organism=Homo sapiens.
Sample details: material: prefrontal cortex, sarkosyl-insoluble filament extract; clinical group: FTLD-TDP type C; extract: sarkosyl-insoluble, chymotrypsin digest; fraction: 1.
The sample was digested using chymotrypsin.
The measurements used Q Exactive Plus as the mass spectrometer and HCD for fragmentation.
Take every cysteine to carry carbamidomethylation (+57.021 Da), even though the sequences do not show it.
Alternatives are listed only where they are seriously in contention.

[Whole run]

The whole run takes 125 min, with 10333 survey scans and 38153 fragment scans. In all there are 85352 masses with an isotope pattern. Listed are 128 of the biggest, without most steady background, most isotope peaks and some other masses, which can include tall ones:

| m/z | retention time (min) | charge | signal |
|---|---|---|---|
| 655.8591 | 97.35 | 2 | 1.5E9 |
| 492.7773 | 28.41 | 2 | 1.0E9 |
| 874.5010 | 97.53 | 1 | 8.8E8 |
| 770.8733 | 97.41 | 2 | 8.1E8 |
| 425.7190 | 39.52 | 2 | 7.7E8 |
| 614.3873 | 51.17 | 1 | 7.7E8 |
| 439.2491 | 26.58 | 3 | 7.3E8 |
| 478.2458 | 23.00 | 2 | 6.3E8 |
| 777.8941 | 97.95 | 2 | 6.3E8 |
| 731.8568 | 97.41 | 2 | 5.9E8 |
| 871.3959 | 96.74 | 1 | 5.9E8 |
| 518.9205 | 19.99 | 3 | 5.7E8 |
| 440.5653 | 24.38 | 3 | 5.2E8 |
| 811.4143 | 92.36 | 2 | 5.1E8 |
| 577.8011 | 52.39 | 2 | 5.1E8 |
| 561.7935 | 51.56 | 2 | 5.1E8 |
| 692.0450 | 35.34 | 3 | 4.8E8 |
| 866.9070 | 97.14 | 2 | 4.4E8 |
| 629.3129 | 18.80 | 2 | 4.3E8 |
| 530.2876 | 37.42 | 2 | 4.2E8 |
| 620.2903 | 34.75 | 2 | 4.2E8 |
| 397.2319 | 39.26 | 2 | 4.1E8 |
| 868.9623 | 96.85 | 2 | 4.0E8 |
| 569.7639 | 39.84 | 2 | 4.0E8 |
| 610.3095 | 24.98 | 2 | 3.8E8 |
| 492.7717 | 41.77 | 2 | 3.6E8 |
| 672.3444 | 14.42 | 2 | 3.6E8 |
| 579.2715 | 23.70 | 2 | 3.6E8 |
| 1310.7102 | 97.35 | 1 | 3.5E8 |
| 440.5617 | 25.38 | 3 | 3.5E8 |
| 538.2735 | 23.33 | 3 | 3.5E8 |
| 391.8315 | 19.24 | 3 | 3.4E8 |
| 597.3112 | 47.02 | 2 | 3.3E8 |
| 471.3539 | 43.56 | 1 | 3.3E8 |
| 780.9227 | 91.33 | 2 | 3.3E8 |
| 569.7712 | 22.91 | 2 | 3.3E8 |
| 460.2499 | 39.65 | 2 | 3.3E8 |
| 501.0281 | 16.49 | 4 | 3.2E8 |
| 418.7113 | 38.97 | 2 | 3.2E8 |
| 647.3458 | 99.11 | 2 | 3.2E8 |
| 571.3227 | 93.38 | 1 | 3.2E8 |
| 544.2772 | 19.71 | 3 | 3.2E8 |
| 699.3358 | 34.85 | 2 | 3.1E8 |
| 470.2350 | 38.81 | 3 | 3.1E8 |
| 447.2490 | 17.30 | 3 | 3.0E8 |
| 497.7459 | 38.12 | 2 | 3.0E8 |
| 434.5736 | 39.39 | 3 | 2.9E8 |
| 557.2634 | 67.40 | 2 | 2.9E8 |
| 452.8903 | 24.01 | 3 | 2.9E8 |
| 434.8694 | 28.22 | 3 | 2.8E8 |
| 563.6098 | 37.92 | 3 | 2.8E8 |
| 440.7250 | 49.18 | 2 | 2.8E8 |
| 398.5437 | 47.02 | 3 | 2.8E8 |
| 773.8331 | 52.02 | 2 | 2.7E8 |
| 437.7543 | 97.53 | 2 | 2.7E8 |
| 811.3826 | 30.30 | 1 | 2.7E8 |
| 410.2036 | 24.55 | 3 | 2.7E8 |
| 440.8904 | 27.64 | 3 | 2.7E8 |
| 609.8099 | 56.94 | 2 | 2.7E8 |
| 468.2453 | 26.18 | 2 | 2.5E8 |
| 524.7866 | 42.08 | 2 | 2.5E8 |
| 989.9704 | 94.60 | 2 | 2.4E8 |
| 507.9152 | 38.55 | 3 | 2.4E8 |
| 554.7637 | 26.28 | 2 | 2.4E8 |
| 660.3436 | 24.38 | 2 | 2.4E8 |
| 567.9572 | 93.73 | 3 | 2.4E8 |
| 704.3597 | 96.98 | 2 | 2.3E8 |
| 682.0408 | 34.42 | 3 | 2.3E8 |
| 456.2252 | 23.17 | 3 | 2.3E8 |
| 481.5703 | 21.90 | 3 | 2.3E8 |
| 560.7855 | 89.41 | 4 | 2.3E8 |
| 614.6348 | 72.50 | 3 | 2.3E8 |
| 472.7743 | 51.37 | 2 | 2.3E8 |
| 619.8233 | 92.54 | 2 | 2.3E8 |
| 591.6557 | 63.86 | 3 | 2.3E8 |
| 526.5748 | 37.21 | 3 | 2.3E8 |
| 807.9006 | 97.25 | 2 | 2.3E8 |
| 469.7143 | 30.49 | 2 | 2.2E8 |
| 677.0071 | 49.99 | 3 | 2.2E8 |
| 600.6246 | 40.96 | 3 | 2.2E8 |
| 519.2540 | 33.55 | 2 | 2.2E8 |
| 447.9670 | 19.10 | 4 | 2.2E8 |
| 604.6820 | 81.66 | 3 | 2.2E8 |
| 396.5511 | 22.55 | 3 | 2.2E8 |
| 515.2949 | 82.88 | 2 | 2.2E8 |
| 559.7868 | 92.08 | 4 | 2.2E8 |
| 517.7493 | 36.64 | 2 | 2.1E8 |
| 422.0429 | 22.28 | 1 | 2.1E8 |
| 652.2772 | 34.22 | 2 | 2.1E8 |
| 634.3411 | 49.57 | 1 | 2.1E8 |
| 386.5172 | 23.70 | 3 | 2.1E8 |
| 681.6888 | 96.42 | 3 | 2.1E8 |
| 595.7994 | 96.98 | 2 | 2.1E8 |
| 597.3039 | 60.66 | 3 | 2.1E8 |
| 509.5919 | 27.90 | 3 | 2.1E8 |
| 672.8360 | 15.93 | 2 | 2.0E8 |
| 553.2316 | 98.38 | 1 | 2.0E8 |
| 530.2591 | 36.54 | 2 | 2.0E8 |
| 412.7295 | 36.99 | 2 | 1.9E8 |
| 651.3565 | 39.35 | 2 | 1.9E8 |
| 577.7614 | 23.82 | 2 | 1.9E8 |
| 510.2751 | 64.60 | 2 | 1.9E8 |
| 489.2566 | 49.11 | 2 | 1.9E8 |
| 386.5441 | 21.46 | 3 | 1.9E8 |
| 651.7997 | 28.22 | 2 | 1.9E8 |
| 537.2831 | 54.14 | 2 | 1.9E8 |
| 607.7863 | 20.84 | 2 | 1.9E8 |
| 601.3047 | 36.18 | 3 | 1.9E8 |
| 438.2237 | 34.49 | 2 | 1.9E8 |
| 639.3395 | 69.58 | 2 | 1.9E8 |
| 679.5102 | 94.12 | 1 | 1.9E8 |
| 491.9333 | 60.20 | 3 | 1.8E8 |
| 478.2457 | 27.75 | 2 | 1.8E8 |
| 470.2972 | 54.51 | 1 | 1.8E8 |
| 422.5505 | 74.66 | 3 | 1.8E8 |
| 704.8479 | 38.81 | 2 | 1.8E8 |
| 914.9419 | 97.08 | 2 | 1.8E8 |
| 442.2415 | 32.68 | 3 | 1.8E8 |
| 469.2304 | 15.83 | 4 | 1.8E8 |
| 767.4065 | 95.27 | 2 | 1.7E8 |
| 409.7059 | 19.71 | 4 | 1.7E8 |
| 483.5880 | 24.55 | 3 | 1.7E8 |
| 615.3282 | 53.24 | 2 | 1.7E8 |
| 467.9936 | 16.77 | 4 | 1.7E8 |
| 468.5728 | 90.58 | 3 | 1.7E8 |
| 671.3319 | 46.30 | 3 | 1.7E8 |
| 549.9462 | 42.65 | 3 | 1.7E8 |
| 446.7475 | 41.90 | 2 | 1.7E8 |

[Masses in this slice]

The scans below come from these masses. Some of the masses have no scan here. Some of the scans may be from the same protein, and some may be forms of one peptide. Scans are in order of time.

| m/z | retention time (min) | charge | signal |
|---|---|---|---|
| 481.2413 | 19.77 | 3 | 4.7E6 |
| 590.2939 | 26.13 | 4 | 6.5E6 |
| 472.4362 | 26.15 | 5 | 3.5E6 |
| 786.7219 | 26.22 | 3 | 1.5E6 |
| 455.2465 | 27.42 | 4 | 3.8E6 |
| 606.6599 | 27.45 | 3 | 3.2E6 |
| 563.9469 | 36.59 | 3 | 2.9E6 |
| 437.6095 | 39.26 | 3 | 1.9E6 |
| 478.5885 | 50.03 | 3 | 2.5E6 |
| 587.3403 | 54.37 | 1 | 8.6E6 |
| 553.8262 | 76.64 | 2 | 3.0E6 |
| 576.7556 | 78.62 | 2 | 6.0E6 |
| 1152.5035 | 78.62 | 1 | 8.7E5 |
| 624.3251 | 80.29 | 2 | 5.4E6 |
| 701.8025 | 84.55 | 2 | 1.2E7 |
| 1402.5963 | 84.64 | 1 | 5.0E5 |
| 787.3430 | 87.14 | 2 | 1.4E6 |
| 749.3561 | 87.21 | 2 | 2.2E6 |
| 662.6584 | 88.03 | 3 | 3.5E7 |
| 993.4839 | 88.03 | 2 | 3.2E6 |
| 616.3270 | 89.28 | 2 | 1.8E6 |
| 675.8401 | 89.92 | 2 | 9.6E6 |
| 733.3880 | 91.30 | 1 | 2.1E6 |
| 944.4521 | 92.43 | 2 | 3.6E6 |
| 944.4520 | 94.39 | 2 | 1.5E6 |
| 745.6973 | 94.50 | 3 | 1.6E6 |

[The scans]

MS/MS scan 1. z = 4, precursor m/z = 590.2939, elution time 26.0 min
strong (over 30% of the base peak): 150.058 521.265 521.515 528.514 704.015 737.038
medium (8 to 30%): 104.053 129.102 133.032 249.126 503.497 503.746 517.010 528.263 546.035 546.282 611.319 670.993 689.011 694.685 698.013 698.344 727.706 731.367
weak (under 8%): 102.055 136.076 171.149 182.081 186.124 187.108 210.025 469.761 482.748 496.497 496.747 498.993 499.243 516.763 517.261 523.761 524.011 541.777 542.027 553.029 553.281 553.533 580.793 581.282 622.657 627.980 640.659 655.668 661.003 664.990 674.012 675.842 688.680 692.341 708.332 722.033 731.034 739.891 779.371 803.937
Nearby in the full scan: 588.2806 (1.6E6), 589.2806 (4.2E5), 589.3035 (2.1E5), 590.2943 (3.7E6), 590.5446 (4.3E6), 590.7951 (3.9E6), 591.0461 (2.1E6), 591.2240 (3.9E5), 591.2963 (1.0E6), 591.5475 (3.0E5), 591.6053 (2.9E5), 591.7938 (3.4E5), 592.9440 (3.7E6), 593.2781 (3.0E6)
Putative IDs:
  EDRVRGPKGPEEKKDCEVVM | 90%
Source protein: Heterogeneous nuclear ribonucleoprotein U (HNRNPU, Q00839)
Peaks accounted for:
* 102.055 = a1
* 104.053 = imm. M
* 150.058 = y1
* 186.124 = int KG
* 249.126 = y2
* 469.761 = b8++
* 611.319 = b11++
* 627.980 = b16+++
* 670.993 = b17+++
* 675.842 = b12++
* 704.015 = b18+++
* 737.038 = b19+++
* 739.891 = b13++
* 803.937 = b14++

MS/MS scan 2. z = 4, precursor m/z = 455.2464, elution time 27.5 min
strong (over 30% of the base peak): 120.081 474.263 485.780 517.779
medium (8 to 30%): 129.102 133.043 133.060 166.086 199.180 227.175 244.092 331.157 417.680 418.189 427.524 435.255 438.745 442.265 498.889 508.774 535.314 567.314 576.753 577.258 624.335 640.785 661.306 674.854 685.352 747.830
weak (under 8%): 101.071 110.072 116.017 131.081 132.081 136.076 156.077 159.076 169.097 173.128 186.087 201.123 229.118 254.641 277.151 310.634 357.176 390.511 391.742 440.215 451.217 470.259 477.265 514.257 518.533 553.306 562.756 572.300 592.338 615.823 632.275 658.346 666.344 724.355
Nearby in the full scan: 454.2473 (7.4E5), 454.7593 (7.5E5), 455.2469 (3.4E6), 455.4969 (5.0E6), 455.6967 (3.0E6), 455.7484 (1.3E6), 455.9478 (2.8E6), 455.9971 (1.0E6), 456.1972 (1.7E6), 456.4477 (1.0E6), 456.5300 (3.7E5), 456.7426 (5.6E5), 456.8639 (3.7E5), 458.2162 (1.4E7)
Putative IDs:
  ILDQTNVSAAAQRRKM[Oxidation] | 90%
Source protein: Heterogeneous nuclear ribonucleoprotein U (HNRNPU, Q00839)
Peaks accounted for:
* 101.071 = imm. Q
* 199.180 = a2
* 227.175 = b2
* 357.176 = int LDQ
* 438.745 = y7++
* 442.265 = a4
* 470.259 = b4
* 474.263 = y8++
* 485.780 = y9-CH4SO++
* 508.774 = y9-H2O++
* 517.779 = y9++
* 535.314 = y10-CH4SO++
* 567.314 = y10++
* 592.338 = y11-CH4SO++
* 615.823 = y11-NH3++
* 624.335 = y11++
* 666.344 = y12-NH3++
* 674.854 = y12++
* 685.352 = b6

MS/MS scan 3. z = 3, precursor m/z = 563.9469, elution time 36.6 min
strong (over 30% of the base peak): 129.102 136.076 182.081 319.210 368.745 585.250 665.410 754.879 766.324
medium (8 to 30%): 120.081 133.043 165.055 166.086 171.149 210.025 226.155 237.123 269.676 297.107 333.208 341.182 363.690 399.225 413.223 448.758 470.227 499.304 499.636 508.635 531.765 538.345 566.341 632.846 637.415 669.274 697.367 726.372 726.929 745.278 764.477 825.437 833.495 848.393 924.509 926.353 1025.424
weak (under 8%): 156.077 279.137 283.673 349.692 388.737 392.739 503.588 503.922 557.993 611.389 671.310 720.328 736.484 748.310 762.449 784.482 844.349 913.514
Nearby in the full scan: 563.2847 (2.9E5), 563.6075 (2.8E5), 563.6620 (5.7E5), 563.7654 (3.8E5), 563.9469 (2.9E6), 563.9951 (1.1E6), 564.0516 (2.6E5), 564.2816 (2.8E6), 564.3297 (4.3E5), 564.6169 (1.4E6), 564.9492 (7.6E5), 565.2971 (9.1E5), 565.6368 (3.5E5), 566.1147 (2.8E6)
Putative IDs:
  [Gln->pyro-Glu]-QRKAVVVCPKDEDY | 99%
Source protein: Heterogeneous nuclear ribonucleoprotein U (HNRNPU, Q00839)
Peaks accounted for:
* 133.043 = imm. C(cam)
* 136.076 = imm. Y
* 182.081 = y1
* 283.673 = b5++
* 297.107 = y2
* 333.208 = b6++
* 341.182 = int PKD
* 470.227 = int PKDE
* 538.345 = a5
* 566.341 = b5
* 585.250 = int PKDED
* 632.846 = b11++
* 637.415 = a6
* 665.410 = b6
* 669.274 = y5
* 697.367 = b12++
* 736.484 = a7
* 748.310 = y6-H2O
* 754.879 = b13++
* 764.477 = b7
* 766.324 = y6
* 924.509 = b8
* 926.353 = y7
* 1025.424 = y8

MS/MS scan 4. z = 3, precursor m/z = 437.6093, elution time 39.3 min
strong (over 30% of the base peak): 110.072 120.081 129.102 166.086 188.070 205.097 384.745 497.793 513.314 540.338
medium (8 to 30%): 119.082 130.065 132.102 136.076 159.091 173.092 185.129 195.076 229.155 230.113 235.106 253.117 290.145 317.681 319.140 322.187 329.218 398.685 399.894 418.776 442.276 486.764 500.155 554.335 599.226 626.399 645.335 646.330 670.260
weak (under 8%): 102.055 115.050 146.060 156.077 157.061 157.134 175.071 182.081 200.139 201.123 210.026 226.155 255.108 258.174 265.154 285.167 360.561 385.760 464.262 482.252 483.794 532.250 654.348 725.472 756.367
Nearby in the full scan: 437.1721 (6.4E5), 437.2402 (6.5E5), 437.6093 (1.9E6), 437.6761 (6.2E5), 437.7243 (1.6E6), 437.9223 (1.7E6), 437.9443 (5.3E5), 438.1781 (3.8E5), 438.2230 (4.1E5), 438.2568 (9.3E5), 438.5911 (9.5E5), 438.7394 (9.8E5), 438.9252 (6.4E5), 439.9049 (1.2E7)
Putative IDs:
  KISKEVLAGRPL | 90%
Source protein: Heterogeneous nuclear ribonucleoprotein U (HNRNPU, Q00839)
Peaks accounted for:
* 102.055 = imm. E
* 132.102 = y1
* 229.155 = y2
* 285.167 = b5-NH3++
* 329.218 = b3
* 442.276 = y4
* 513.314 = y5
* 626.399 = y6
* 725.472 = y7

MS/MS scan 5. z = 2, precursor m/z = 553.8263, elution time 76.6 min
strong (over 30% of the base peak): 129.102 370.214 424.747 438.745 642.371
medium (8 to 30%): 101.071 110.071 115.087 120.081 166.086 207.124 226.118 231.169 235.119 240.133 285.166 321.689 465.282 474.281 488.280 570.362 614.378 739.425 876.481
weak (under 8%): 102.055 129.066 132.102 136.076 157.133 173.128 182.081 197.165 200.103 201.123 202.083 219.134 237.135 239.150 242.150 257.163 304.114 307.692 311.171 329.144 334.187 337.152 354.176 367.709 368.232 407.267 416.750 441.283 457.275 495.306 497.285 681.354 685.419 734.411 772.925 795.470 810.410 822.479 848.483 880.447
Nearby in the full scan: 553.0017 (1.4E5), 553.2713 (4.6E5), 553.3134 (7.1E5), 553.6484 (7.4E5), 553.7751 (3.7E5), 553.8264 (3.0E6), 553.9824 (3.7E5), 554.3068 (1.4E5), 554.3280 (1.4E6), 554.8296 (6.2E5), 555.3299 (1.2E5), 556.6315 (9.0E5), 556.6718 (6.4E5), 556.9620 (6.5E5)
Putative IDs:
  AGRPLFPHVL | 99%
Source protein: Heterogeneous nuclear ribonucleoprotein U (HNRNPU, Q00839)
Peaks accounted for:
* 101.071 = a2
* 110.071 = imm. H
* 120.081 = imm. F
* 129.066 = b2
* 132.102 = y1
* 207.124 = int PH-CO
* 231.169 = y2
* 235.119 = int PH
* 237.135 = int HV
* 239.150 = b5-H2O++
* 285.166 = b3
* 321.689 = b6++
* 334.187 = int PHV
* 368.232 = y3
* 370.214 = b7++
* 438.745 = b8++
* 465.282 = y4
* 488.280 = b9++
* 495.306 = b5
* 614.378 = a6
* 642.371 = b6
* 739.425 = b7
* 822.479 = y7
* 848.483 = a8
* 876.481 = b8

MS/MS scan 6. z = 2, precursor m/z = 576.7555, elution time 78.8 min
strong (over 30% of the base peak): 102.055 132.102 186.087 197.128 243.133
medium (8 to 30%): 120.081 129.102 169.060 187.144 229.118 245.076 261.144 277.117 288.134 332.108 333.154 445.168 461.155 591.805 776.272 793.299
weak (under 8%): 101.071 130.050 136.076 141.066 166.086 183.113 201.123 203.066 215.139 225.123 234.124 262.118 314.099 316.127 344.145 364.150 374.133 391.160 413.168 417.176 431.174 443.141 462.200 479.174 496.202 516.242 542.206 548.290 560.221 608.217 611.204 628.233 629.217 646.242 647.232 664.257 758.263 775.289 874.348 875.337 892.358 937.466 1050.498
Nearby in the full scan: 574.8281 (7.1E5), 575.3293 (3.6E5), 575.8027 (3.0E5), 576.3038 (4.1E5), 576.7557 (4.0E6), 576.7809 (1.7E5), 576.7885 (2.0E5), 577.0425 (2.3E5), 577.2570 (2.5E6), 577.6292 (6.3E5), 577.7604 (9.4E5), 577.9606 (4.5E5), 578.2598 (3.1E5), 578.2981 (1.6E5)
Putative IDs:
  ANFESDEVEL | 99%
Source protein: Heterogeneous nuclear ribonucleoprotein U (HNRNPU, Q00839)
Peaks accounted for:
* 102.055 = imm. E
* 120.081 = imm. F
* 132.102 = y1
* 169.060 = b2-NH3
* 186.087 = b2
* 201.123 = int EV-CO
* 203.066 = int SD
* 229.118 = int EV
* 234.124 = int NF-CO
* 243.133 = y2-H2O
* 245.076 = int DE
* 261.144 = y2
* 262.118 = int NF
* 277.117 = int FE
* 314.099 = int ESD-H2O
* 316.127 = b3-NH3
* 332.108 = int ESD
* 333.154 = b3
* 344.145 = int DEV
* 364.150 = int FES
* 391.160 = int NFE
* 431.174 = int SDEV
* 445.168 = b4-NH3
* 462.200 = b4
* 479.174 = int FESD
* 646.242 = b6-H2O
* 647.232 = b6-NH3
* 664.257 = b6
* 775.289 = b7-H2O
* 776.272 = b7-NH3
* 793.299 = b7
* 874.348 = b8-H2O
* 875.337 = b8-NH3
* 892.358 = b8

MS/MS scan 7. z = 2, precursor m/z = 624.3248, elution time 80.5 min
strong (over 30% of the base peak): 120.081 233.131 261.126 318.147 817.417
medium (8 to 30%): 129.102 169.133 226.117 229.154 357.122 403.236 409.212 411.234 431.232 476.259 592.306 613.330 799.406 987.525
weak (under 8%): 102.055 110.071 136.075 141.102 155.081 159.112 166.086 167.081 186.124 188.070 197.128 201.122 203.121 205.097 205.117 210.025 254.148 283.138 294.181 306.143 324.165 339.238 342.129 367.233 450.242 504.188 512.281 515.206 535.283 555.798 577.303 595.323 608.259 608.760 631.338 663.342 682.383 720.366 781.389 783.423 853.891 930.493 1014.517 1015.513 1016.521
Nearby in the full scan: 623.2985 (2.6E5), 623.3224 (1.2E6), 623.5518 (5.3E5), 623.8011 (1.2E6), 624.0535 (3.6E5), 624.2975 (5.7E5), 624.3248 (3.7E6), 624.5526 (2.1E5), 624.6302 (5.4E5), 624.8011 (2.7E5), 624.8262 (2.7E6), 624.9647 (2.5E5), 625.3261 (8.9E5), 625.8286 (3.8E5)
Putative IDs:
  M[Oxidation]IGLPGAGKTTW | 99%
Source protein: Heterogeneous nuclear ribonucleoprotein U (HNRNPU, Q00839)
Peaks accounted for:
* 155.081 = int PG
* 186.124 = int GK
* 197.128 = b2-CH4SO
* 205.097 = y1
* 226.117 = int PGA
* 233.131 = a2
* 254.148 = b3-CH4SO
* 261.126 = b2
* 283.138 = int PGAG
* 306.143 = y2
* 318.147 = b3
* 367.233 = b4-CH4SO
* 403.236 = a4
* 409.212 = y8++
* 411.234 = int PGAGK
* 431.232 = b4
* 512.281 = int PGAGKT
* 535.283 = y4
* 592.306 = y5
* 663.342 = y6
* 720.366 = y7
* 799.406 = y8-H2O
* 817.417 = y8
* 930.493 = y9
* 987.525 = y10

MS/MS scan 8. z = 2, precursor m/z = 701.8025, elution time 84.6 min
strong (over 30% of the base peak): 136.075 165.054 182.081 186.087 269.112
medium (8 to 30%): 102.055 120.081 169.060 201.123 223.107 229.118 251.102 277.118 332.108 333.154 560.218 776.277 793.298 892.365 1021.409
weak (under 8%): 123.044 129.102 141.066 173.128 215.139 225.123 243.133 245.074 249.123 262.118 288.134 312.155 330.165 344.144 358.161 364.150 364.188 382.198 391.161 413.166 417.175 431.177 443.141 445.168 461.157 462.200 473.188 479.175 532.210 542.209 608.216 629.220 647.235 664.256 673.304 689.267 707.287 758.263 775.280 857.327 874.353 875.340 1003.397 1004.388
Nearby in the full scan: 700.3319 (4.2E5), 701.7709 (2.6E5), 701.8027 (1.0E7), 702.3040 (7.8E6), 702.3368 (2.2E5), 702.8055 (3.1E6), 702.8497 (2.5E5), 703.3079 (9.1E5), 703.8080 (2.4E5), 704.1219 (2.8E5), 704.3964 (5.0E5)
Against scan 6, the neutral mass is about 250.09 Da heavier. Recurring here: that scan's b2, b3, b4, b6, b7 and b8. Shifted by that mass: scan 6's y1 to 382.198 (y3 here).
Putative IDs:
  ANFESDEVELSY | 99%
Source protein: Heterogeneous nuclear ribonucleoprotein U (HNRNPU, Q00839)
Peaks accounted for:
* 102.055 = imm. E
* 120.081 = imm. F
* 136.075 = imm. Y
* 169.060 = b2-NH3
* 173.128 = int LS-CO
* 182.081 = y1
* 186.087 = b2
* 201.123 = int LS
* 215.139 = int EL-CO
* 225.123 = int EL-H2O
* 229.118 = int EV
* 243.133 = int EL
* 249.123 = int FE-CO
* 251.102 = y2-H2O
* 262.118 = int NF
* 269.112 = y2
* 277.118 = int FE
* 312.155 = int ELS-H2O
* 330.165 = int ELS
* 332.108 = int ESD
* 333.154 = b3
* 344.144 = int DEV
* 358.161 = int EVE
* 364.150 = int FES
* 364.188 = y3-H2O
* 382.198 = y3
* 391.161 = int NFE
* 431.177 = int SDEV
* 445.168 = b4-NH3
* 462.200 = b4
* 473.188 = int DEVE
* 479.175 = int FESD
* 647.235 = b6-NH3
* 664.256 = b6
* 776.277 = b7-NH3
* 793.298 = b7
* 874.353 = b8-H2O
* 875.340 = b8-NH3
* 892.365 = b8
* 1003.397 = b9-H2O
* 1004.388 = b9-NH3
* 1021.409 = b9

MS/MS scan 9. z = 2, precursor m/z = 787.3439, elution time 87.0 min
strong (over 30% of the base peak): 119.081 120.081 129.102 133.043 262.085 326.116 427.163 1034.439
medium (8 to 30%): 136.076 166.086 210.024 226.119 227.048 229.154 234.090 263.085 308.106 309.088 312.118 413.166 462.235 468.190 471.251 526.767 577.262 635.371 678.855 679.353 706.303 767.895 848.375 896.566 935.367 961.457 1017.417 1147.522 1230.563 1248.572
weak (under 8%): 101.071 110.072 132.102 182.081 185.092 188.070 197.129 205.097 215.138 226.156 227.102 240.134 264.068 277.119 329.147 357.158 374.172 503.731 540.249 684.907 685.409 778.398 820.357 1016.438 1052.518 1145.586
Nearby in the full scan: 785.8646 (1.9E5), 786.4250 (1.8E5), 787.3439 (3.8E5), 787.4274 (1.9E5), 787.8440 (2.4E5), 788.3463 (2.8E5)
Putative IDs:
  GEKFDENDVITCF | 99%
Source protein: Heterogeneous nuclear ribonucleoprotein U (HNRNPU, Q00839)
Peaks accounted for:
* 120.081 = imm. F
* 133.043 = imm. C(cam)
* 166.086 = y1
* 308.106 = y2-H2O
* 326.116 = y2
* 329.147 = int NDV
* 427.163 = y3
* 462.235 = b4
* 468.190 = b8++
* 540.249 = y4
* 577.262 = b5
* 706.303 = b6
* 935.367 = b8
* 1016.438 = b9-H2O
* 1017.417 = b9-NH3
* 1034.439 = b9
* 1147.522 = b10
* 1230.563 = b11-H2O
* 1248.572 = b11

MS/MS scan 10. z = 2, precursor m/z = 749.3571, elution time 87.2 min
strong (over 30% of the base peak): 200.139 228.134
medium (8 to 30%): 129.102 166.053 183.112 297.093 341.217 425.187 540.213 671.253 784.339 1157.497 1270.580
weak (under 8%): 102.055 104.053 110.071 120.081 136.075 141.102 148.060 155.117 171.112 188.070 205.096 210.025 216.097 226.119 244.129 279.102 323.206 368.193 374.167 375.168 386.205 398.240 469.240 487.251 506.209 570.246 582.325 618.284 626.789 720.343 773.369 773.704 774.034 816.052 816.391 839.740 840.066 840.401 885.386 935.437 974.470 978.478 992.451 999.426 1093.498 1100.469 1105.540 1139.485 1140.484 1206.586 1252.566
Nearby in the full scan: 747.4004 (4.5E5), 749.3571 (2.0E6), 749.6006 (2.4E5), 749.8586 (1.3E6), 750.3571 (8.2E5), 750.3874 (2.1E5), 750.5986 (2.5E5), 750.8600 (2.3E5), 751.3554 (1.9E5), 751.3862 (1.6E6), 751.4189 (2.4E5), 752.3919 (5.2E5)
Putative IDs:
  NILGTNTIMDKMM[Oxidation] | 85%
  NILGTNTIMDKM[Oxidation]M | 10%
Localization is not certain.
Source protein: Heterogeneous nuclear ribonucleoprotein U (HNRNPU, Q00839)
Peaks accounted for (best match):
* 102.055 = y1-CH4SO
* 104.053 = imm. M
* 166.053 = y1
* 171.112 = int LG
* 200.139 = a2
* 216.097 = int TN
* 228.134 = b2
* 244.129 = int DK
* 297.093 = y2
* 323.206 = b3-H2O
* 341.217 = b3
* 374.167 = int GTNT
* 375.168 = int MDK
* 386.205 = int LGTN
* 398.240 = b4
* 425.187 = y3
* 506.209 = int MDKM
* 540.213 = y4
* 570.246 = y10-H2O++
* 626.789 = y11-H2O++
* 671.253 = y5
* 720.343 = y6-CH4SO
* 784.339 = y6
* 885.386 = y7
* 999.426 = y8
* 1093.498 = y10-CH4SO
* 1100.469 = y9
* 1139.485 = y10-H2O
* 1140.484 = y10-H2O M+1
* 1157.497 = y10
* 1206.586 = y11-CH4SO
* 1252.566 = y11-H2O
* 1270.580 = y11

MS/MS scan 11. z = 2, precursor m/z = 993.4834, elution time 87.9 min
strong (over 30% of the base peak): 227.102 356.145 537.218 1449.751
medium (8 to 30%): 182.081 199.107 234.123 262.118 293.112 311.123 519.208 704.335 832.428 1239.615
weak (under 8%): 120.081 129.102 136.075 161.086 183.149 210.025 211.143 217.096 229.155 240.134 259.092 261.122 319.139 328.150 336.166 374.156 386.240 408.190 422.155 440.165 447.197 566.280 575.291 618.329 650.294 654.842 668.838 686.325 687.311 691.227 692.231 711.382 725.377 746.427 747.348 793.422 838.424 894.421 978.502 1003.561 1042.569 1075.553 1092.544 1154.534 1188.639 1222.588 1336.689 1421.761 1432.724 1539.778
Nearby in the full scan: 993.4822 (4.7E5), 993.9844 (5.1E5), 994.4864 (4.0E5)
Putative IDs:
  NFGQKEKPYFPIPEEY | 99%
Source protein: Heterogeneous nuclear ribonucleoprotein U (HNRNPU, Q00839)
Peaks accounted for:
* 120.081 = imm. F
* 136.075 = imm. Y
* 182.081 = y1
* 183.149 = int PI-CO
* 199.107 = int PE-CO
* 211.143 = int PI
* 227.102 = int PE
* 234.123 = a2
* 259.092 = int EE
* 261.122 = int PY
* 262.118 = b2
* 293.112 = y2-H2O
* 311.123 = y2
* 319.139 = b3
* 356.145 = int PEE
* 386.240 = int KEK
* 408.190 = int PYF
* 422.155 = y3-H2O
* 440.165 = y3
* 447.197 = b4
* 519.208 = y4-H2O
* 537.218 = y4
* 566.280 = int PIPEE
* 575.291 = b5
* 618.329 = int PYFPI
* 668.838 = b11++
* 686.325 = b6-H2O
* 687.311 = b6-NH3
* 704.335 = b6
* 725.377 = b12++
* 747.348 = y6
* 832.428 = b7
* 838.424 = b14++
* 894.421 = y7
* 1092.544 = b9
* 1154.534 = y9
* 1222.588 = b10-NH3
* 1239.615 = b10
* 1421.761 = a12
* 1432.724 = b12-NH3
* 1449.751 = b12
* 1539.778 = y12

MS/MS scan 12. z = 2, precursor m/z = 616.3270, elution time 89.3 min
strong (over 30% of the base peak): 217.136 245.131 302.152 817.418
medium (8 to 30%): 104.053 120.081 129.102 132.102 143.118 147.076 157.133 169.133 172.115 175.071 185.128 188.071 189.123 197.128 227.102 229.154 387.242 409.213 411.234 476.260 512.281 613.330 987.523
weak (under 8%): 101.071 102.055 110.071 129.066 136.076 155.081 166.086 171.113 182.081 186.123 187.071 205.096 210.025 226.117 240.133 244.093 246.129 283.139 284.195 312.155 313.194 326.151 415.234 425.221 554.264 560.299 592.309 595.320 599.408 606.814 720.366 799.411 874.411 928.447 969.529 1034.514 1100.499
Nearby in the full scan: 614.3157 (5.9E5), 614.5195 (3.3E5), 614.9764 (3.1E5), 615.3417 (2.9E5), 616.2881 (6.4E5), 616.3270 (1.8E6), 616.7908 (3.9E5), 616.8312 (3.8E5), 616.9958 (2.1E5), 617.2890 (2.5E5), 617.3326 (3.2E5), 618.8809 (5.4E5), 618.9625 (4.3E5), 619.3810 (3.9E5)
Against scan 7, this peptide measures about 16.00 Da lighter. The peaks in common include scan 7's y1, y5, y7, y8, y8++ and y10. Shifted by that mass: scan 7's b2 to 245.131, b3 to 302.152, b4 to 415.234.
Putative IDs:
  MIGLPGAGKTTW | 99%
Source protein: Heterogeneous nuclear ribonucleoprotein U (HNRNPU, Q00839)
Peaks accounted for:
* 101.071 = int GA-CO
* 104.053 = imm. M
* 129.066 = int GA
* 143.118 = int IG-CO
* 155.081 = int PG
* 171.113 = int IG
* 186.123 = int GK
* 205.096 = y1
* 217.136 = a2
* 226.117 = int PGA
* 245.131 = b2
* 283.139 = int PGAG
* 284.195 = int IGL
* 302.152 = b3
* 387.242 = a4
* 409.213 = y8++
* 411.234 = int PGAGK
* 415.234 = b4
* 512.281 = int PGAGKT
* 592.309 = y5
* 720.366 = y7
* 799.411 = y8-H2O
* 817.418 = y8
* 987.523 = y10

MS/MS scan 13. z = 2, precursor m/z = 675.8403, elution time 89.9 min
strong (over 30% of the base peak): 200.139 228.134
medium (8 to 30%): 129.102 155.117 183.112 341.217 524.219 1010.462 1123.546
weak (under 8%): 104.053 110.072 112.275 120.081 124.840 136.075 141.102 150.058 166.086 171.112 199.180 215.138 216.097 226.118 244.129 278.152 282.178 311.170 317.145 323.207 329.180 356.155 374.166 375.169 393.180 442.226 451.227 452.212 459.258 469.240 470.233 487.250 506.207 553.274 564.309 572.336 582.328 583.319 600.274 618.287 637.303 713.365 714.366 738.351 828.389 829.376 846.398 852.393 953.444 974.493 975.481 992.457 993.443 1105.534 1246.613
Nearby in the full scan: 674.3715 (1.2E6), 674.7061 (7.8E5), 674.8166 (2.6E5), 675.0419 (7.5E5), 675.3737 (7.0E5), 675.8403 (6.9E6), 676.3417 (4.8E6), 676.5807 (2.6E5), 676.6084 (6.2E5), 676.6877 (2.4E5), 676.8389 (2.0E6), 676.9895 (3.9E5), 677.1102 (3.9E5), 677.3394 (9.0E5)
Relative to scan 10, the neutral mass is about 147.03 Da lighter. Shared peaks include scan 10's b2 and b3. Moved by the same mass: that scan's y2 to 150.058 (y1 here), y3 to 278.152 (y2 here), y4 to 393.180 (y3 here), y5 to 524.219 (y4 here), y6 to 637.303 (y5 here).
Putative IDs:
  NILGTNTIMDKM | 99%
Source protein: Heterogeneous nuclear ribonucleoprotein U (HNRNPU, Q00839)
Peaks accounted for:
* 104.053 = imm. M
* 150.058 = y1
* 171.112 = int LG
* 200.139 = a2
* 215.138 = int TI
* 216.097 = int TN
* 228.134 = b2
* 244.129 = int DK
* 278.152 = y2
* 311.170 = int NTI-H2O
* 317.145 = int TNT
* 323.207 = b3-H2O
* 329.180 = int NTI
* 341.217 = b3
* 374.166 = int GTNT
* 375.169 = y3-H2O
* 393.180 = y3
* 506.207 = y4-H2O
* 524.219 = y4
* 553.274 = y10-H2O++
* 637.303 = y5
* 738.351 = y6
* 852.393 = y7
* 953.444 = y8
* 992.457 = y9-H2O
* 993.443 = y9-NH3
* 1010.462 = y9
* 1105.534 = y10-H2O
* 1123.546 = y10

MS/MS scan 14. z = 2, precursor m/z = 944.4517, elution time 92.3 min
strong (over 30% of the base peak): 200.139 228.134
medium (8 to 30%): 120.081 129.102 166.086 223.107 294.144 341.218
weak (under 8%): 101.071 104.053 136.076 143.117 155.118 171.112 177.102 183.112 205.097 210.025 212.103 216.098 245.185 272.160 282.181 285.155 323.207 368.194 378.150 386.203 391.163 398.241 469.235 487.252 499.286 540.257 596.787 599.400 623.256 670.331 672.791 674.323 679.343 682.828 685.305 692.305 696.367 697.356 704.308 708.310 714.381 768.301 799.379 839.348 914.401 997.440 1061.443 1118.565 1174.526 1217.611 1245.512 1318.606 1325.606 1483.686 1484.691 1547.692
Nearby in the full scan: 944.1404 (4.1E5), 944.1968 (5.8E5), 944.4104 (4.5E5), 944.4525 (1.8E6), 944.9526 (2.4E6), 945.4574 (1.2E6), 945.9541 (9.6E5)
Relative to scan 10, the neutral mass is about 390.19 Da heavier. Shared peaks include that scan's b2, b3 and b4. Shifted by that mass: scan 10's y5 to 1061.443 (y9 here), y6 to 1174.526 (y10 here), y10 to 1547.692 (y14 here).
Putative IDs:
  NILGTNTIM[Oxidation]DKM[Oxidation]MVAGF | 80%
  NILGTNTIM[Oxidation]DKMM[Oxidation]VAGF | 20%
Localization is not certain.
Source protein: Heterogeneous nuclear ribonucleoprotein U (HNRNPU, Q00839)
Peaks accounted for (best match):
* 104.053 = imm. M
* 120.081 = imm. F
* 143.117 = int LG-CO
* 166.086 = y1
* 171.112 = int LG
* 200.139 = a2
* 205.097 = y2-H2O
* 216.098 = int TN
* 223.107 = y2
* 228.134 = b2
* 272.160 = int LGT
* 294.144 = y3
* 323.207 = b3-H2O
* 341.218 = b3
* 378.150 = int M[Oxidation]MV
* 386.203 = int LGTN
* 391.163 = int M[Oxidation]DK
* 398.241 = b4
* 499.286 = b5
* 674.323 = b12-NH3++
* 682.828 = b12++
* 696.367 = b7-H2O
* 697.356 = b7-NH3
* 714.381 = b7
* 799.379 = y7
* 914.401 = y8
* 997.440 = y9-CH4SO
* 1061.443 = y9
* 1174.526 = y10
* 1217.611 = b11
* 1483.686 = y14-CH4SO
* 1484.691 = y14-CH4SO M+1
* 1547.692 = y14

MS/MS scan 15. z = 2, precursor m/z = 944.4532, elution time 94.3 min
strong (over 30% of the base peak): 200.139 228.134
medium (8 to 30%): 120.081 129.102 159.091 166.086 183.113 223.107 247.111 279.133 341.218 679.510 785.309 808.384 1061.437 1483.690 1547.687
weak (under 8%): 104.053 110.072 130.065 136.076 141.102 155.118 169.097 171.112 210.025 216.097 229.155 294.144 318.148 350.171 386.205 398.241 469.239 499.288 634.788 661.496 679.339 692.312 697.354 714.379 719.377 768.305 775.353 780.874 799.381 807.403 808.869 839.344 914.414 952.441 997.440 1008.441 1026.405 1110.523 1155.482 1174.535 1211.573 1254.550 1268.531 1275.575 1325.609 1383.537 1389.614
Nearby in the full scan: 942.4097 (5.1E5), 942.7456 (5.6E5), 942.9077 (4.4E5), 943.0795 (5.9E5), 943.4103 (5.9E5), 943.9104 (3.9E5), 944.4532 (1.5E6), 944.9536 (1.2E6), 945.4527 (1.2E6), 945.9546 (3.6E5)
Compared with scan 10, this peptide measures about 390.19 Da heavier. The peaks in common include that scan's b2, b3 and b4. Moved by the same mass: scan 10's y5 to 1061.437 (y9 here), y6 to 1174.535 (y10 here), y7 to 1275.575 (y11 here), y8 to 1389.614 (y12 here), y10 to 1547.687 (y14 here).
Putative IDs:
  NILGTNTIM[Oxidation]DKMM[Oxidation]VAGF | 50%
  NILGTNTIM[Oxidation]DKM[Oxidation]MVAGF | 45%
Localization is not certain.
Source protein: Heterogeneous nuclear ribonucleoprotein U (HNRNPU, Q00839)
Peaks accounted for (best match):
* 104.053 = imm. M
* 120.081 = imm. F
* 166.086 = y1
* 171.112 = int LG
* 200.139 = a2
* 216.097 = int TN
* 223.107 = y2
* 228.134 = b2
* 247.111 = int M[Oxidation]V
* 294.144 = y3
* 318.148 = int M[Oxidation]VA
* 341.218 = b3
* 386.205 = int LGTN
* 398.241 = b4
* 499.288 = b5
* 697.354 = b7-NH3
* 714.379 = b7
* 799.381 = y7
* 914.414 = y8
* 997.440 = y9-CH4SO
* 1061.437 = y9
* 1110.523 = y10-CH4SO
* 1174.535 = y10
* 1211.573 = y11-CH4SO
* 1275.575 = y11
* 1389.614 = y12
* 1483.690 = y14-CH4SO
* 1547.687 = y14

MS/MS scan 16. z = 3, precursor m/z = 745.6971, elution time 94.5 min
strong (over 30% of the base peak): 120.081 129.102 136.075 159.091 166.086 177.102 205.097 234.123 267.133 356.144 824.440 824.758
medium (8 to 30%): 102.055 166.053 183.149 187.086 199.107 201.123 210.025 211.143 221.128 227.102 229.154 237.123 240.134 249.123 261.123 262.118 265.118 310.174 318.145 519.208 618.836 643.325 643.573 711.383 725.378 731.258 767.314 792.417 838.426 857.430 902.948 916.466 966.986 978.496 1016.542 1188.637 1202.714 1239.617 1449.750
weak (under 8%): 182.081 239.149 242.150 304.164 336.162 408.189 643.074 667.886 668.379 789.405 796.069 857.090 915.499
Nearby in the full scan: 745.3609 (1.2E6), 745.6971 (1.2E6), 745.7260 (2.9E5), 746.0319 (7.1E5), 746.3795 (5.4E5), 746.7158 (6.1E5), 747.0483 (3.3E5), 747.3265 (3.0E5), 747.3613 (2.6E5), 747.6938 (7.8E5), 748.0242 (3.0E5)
Putative IDs:
  NFGQKEKPYFPIPEEYTF at M+1 | 90%
Source protein: Heterogeneous nuclear ribonucleoprotein U (HNRNPU, Q00839)
Peaks accounted for:
* 102.055 = imm. E
* 120.081 = imm. F
* 136.075 = imm. Y
* 166.086 = y1
* 177.102 = int FG-CO
* 183.149 = int PI-CO
* 199.107 = int PE-CO
* 205.097 = int FG
* 211.143 = int PI
* 227.102 = int PE
* 234.123 = a2
* 237.123 = int YT-CO
* 249.123 = y2-H2O
* 261.123 = int PY
* 262.118 = b2
* 265.118 = int YT
* 267.133 = y2
* 356.144 = int PEE
* 408.189 = int PYF
* 519.208 = int PEEY
* 725.378 = b12++
* 838.426 = b14++
* 902.948 = b15++
* 1239.617 = b10
* 1449.750 = b12

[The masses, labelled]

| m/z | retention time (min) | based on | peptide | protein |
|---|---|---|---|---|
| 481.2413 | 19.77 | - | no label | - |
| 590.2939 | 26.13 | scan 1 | EDRVRGPKGPEEKKDCEVVM | HNRNPU |
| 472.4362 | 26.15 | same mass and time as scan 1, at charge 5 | EDRVRGPKGPEEKKDCEVVM | HNRNPU |
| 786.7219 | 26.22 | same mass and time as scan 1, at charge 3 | EDRVRGPKGPEEKKDCEVVM | HNRNPU |
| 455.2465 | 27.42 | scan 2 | ILDQTNVSAAAQRRKM[Oxidation] | HNRNPU |
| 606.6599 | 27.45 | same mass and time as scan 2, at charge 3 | ILDQTNVSAAAQRRKM[Oxidation] | HNRNPU |
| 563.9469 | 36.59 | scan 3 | [Gln->pyro-Glu]-QRKAVVVCPKDEDY | HNRNPU |
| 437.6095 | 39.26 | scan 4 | KISKEVLAGRPL | HNRNPU |
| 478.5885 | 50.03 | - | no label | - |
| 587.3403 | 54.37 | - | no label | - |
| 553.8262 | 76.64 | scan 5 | AGRPLFPHVL | HNRNPU |
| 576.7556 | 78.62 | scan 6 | ANFESDEVEL | HNRNPU |
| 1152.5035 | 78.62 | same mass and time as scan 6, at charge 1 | ANFESDEVEL | HNRNPU |
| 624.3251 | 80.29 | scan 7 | M[Oxidation]IGLPGAGKTTW | HNRNPU |
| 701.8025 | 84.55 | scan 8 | ANFESDEVELSY | HNRNPU |
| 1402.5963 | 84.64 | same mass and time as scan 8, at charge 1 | ANFESDEVELSY | HNRNPU |
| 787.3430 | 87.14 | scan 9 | GEKFDENDVITCF | HNRNPU |
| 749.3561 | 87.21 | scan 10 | NILGTNTIMDKMM[Oxidation] (site uncertain) | HNRNPU |
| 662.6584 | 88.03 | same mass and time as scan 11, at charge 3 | NFGQKEKPYFPIPEEY | HNRNPU |
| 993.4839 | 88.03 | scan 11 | NFGQKEKPYFPIPEEY | HNRNPU |
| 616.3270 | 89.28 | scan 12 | MIGLPGAGKTTW | HNRNPU |
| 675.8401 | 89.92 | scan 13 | NILGTNTIMDKM | HNRNPU |
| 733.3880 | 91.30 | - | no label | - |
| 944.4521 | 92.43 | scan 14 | NILGTNTIM[Oxidation]DKM[Oxidation]MVAGF (site uncertain) | HNRNPU |
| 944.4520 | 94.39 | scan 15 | NILGTNTIM[Oxidation]DKMM[Oxidation]VAGF (site uncertain) | HNRNPU |
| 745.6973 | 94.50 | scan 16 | NFGQKEKPYFPIPEEYTF at M+1 | HNRNPU |

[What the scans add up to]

- Scans 1, 2, 3, 4, 5, 6, 7, 8, 9, 10, 11, 12, 13, 14, 15 and 16: 14 peptides of Heterogeneous nuclear ribonucleoprotein U (HNRNPU, Q00839). These scans cover residues 397-421, 433-449, 458-475, 482-513, 526-542, 578-593 and 600-613 of its 825 residues.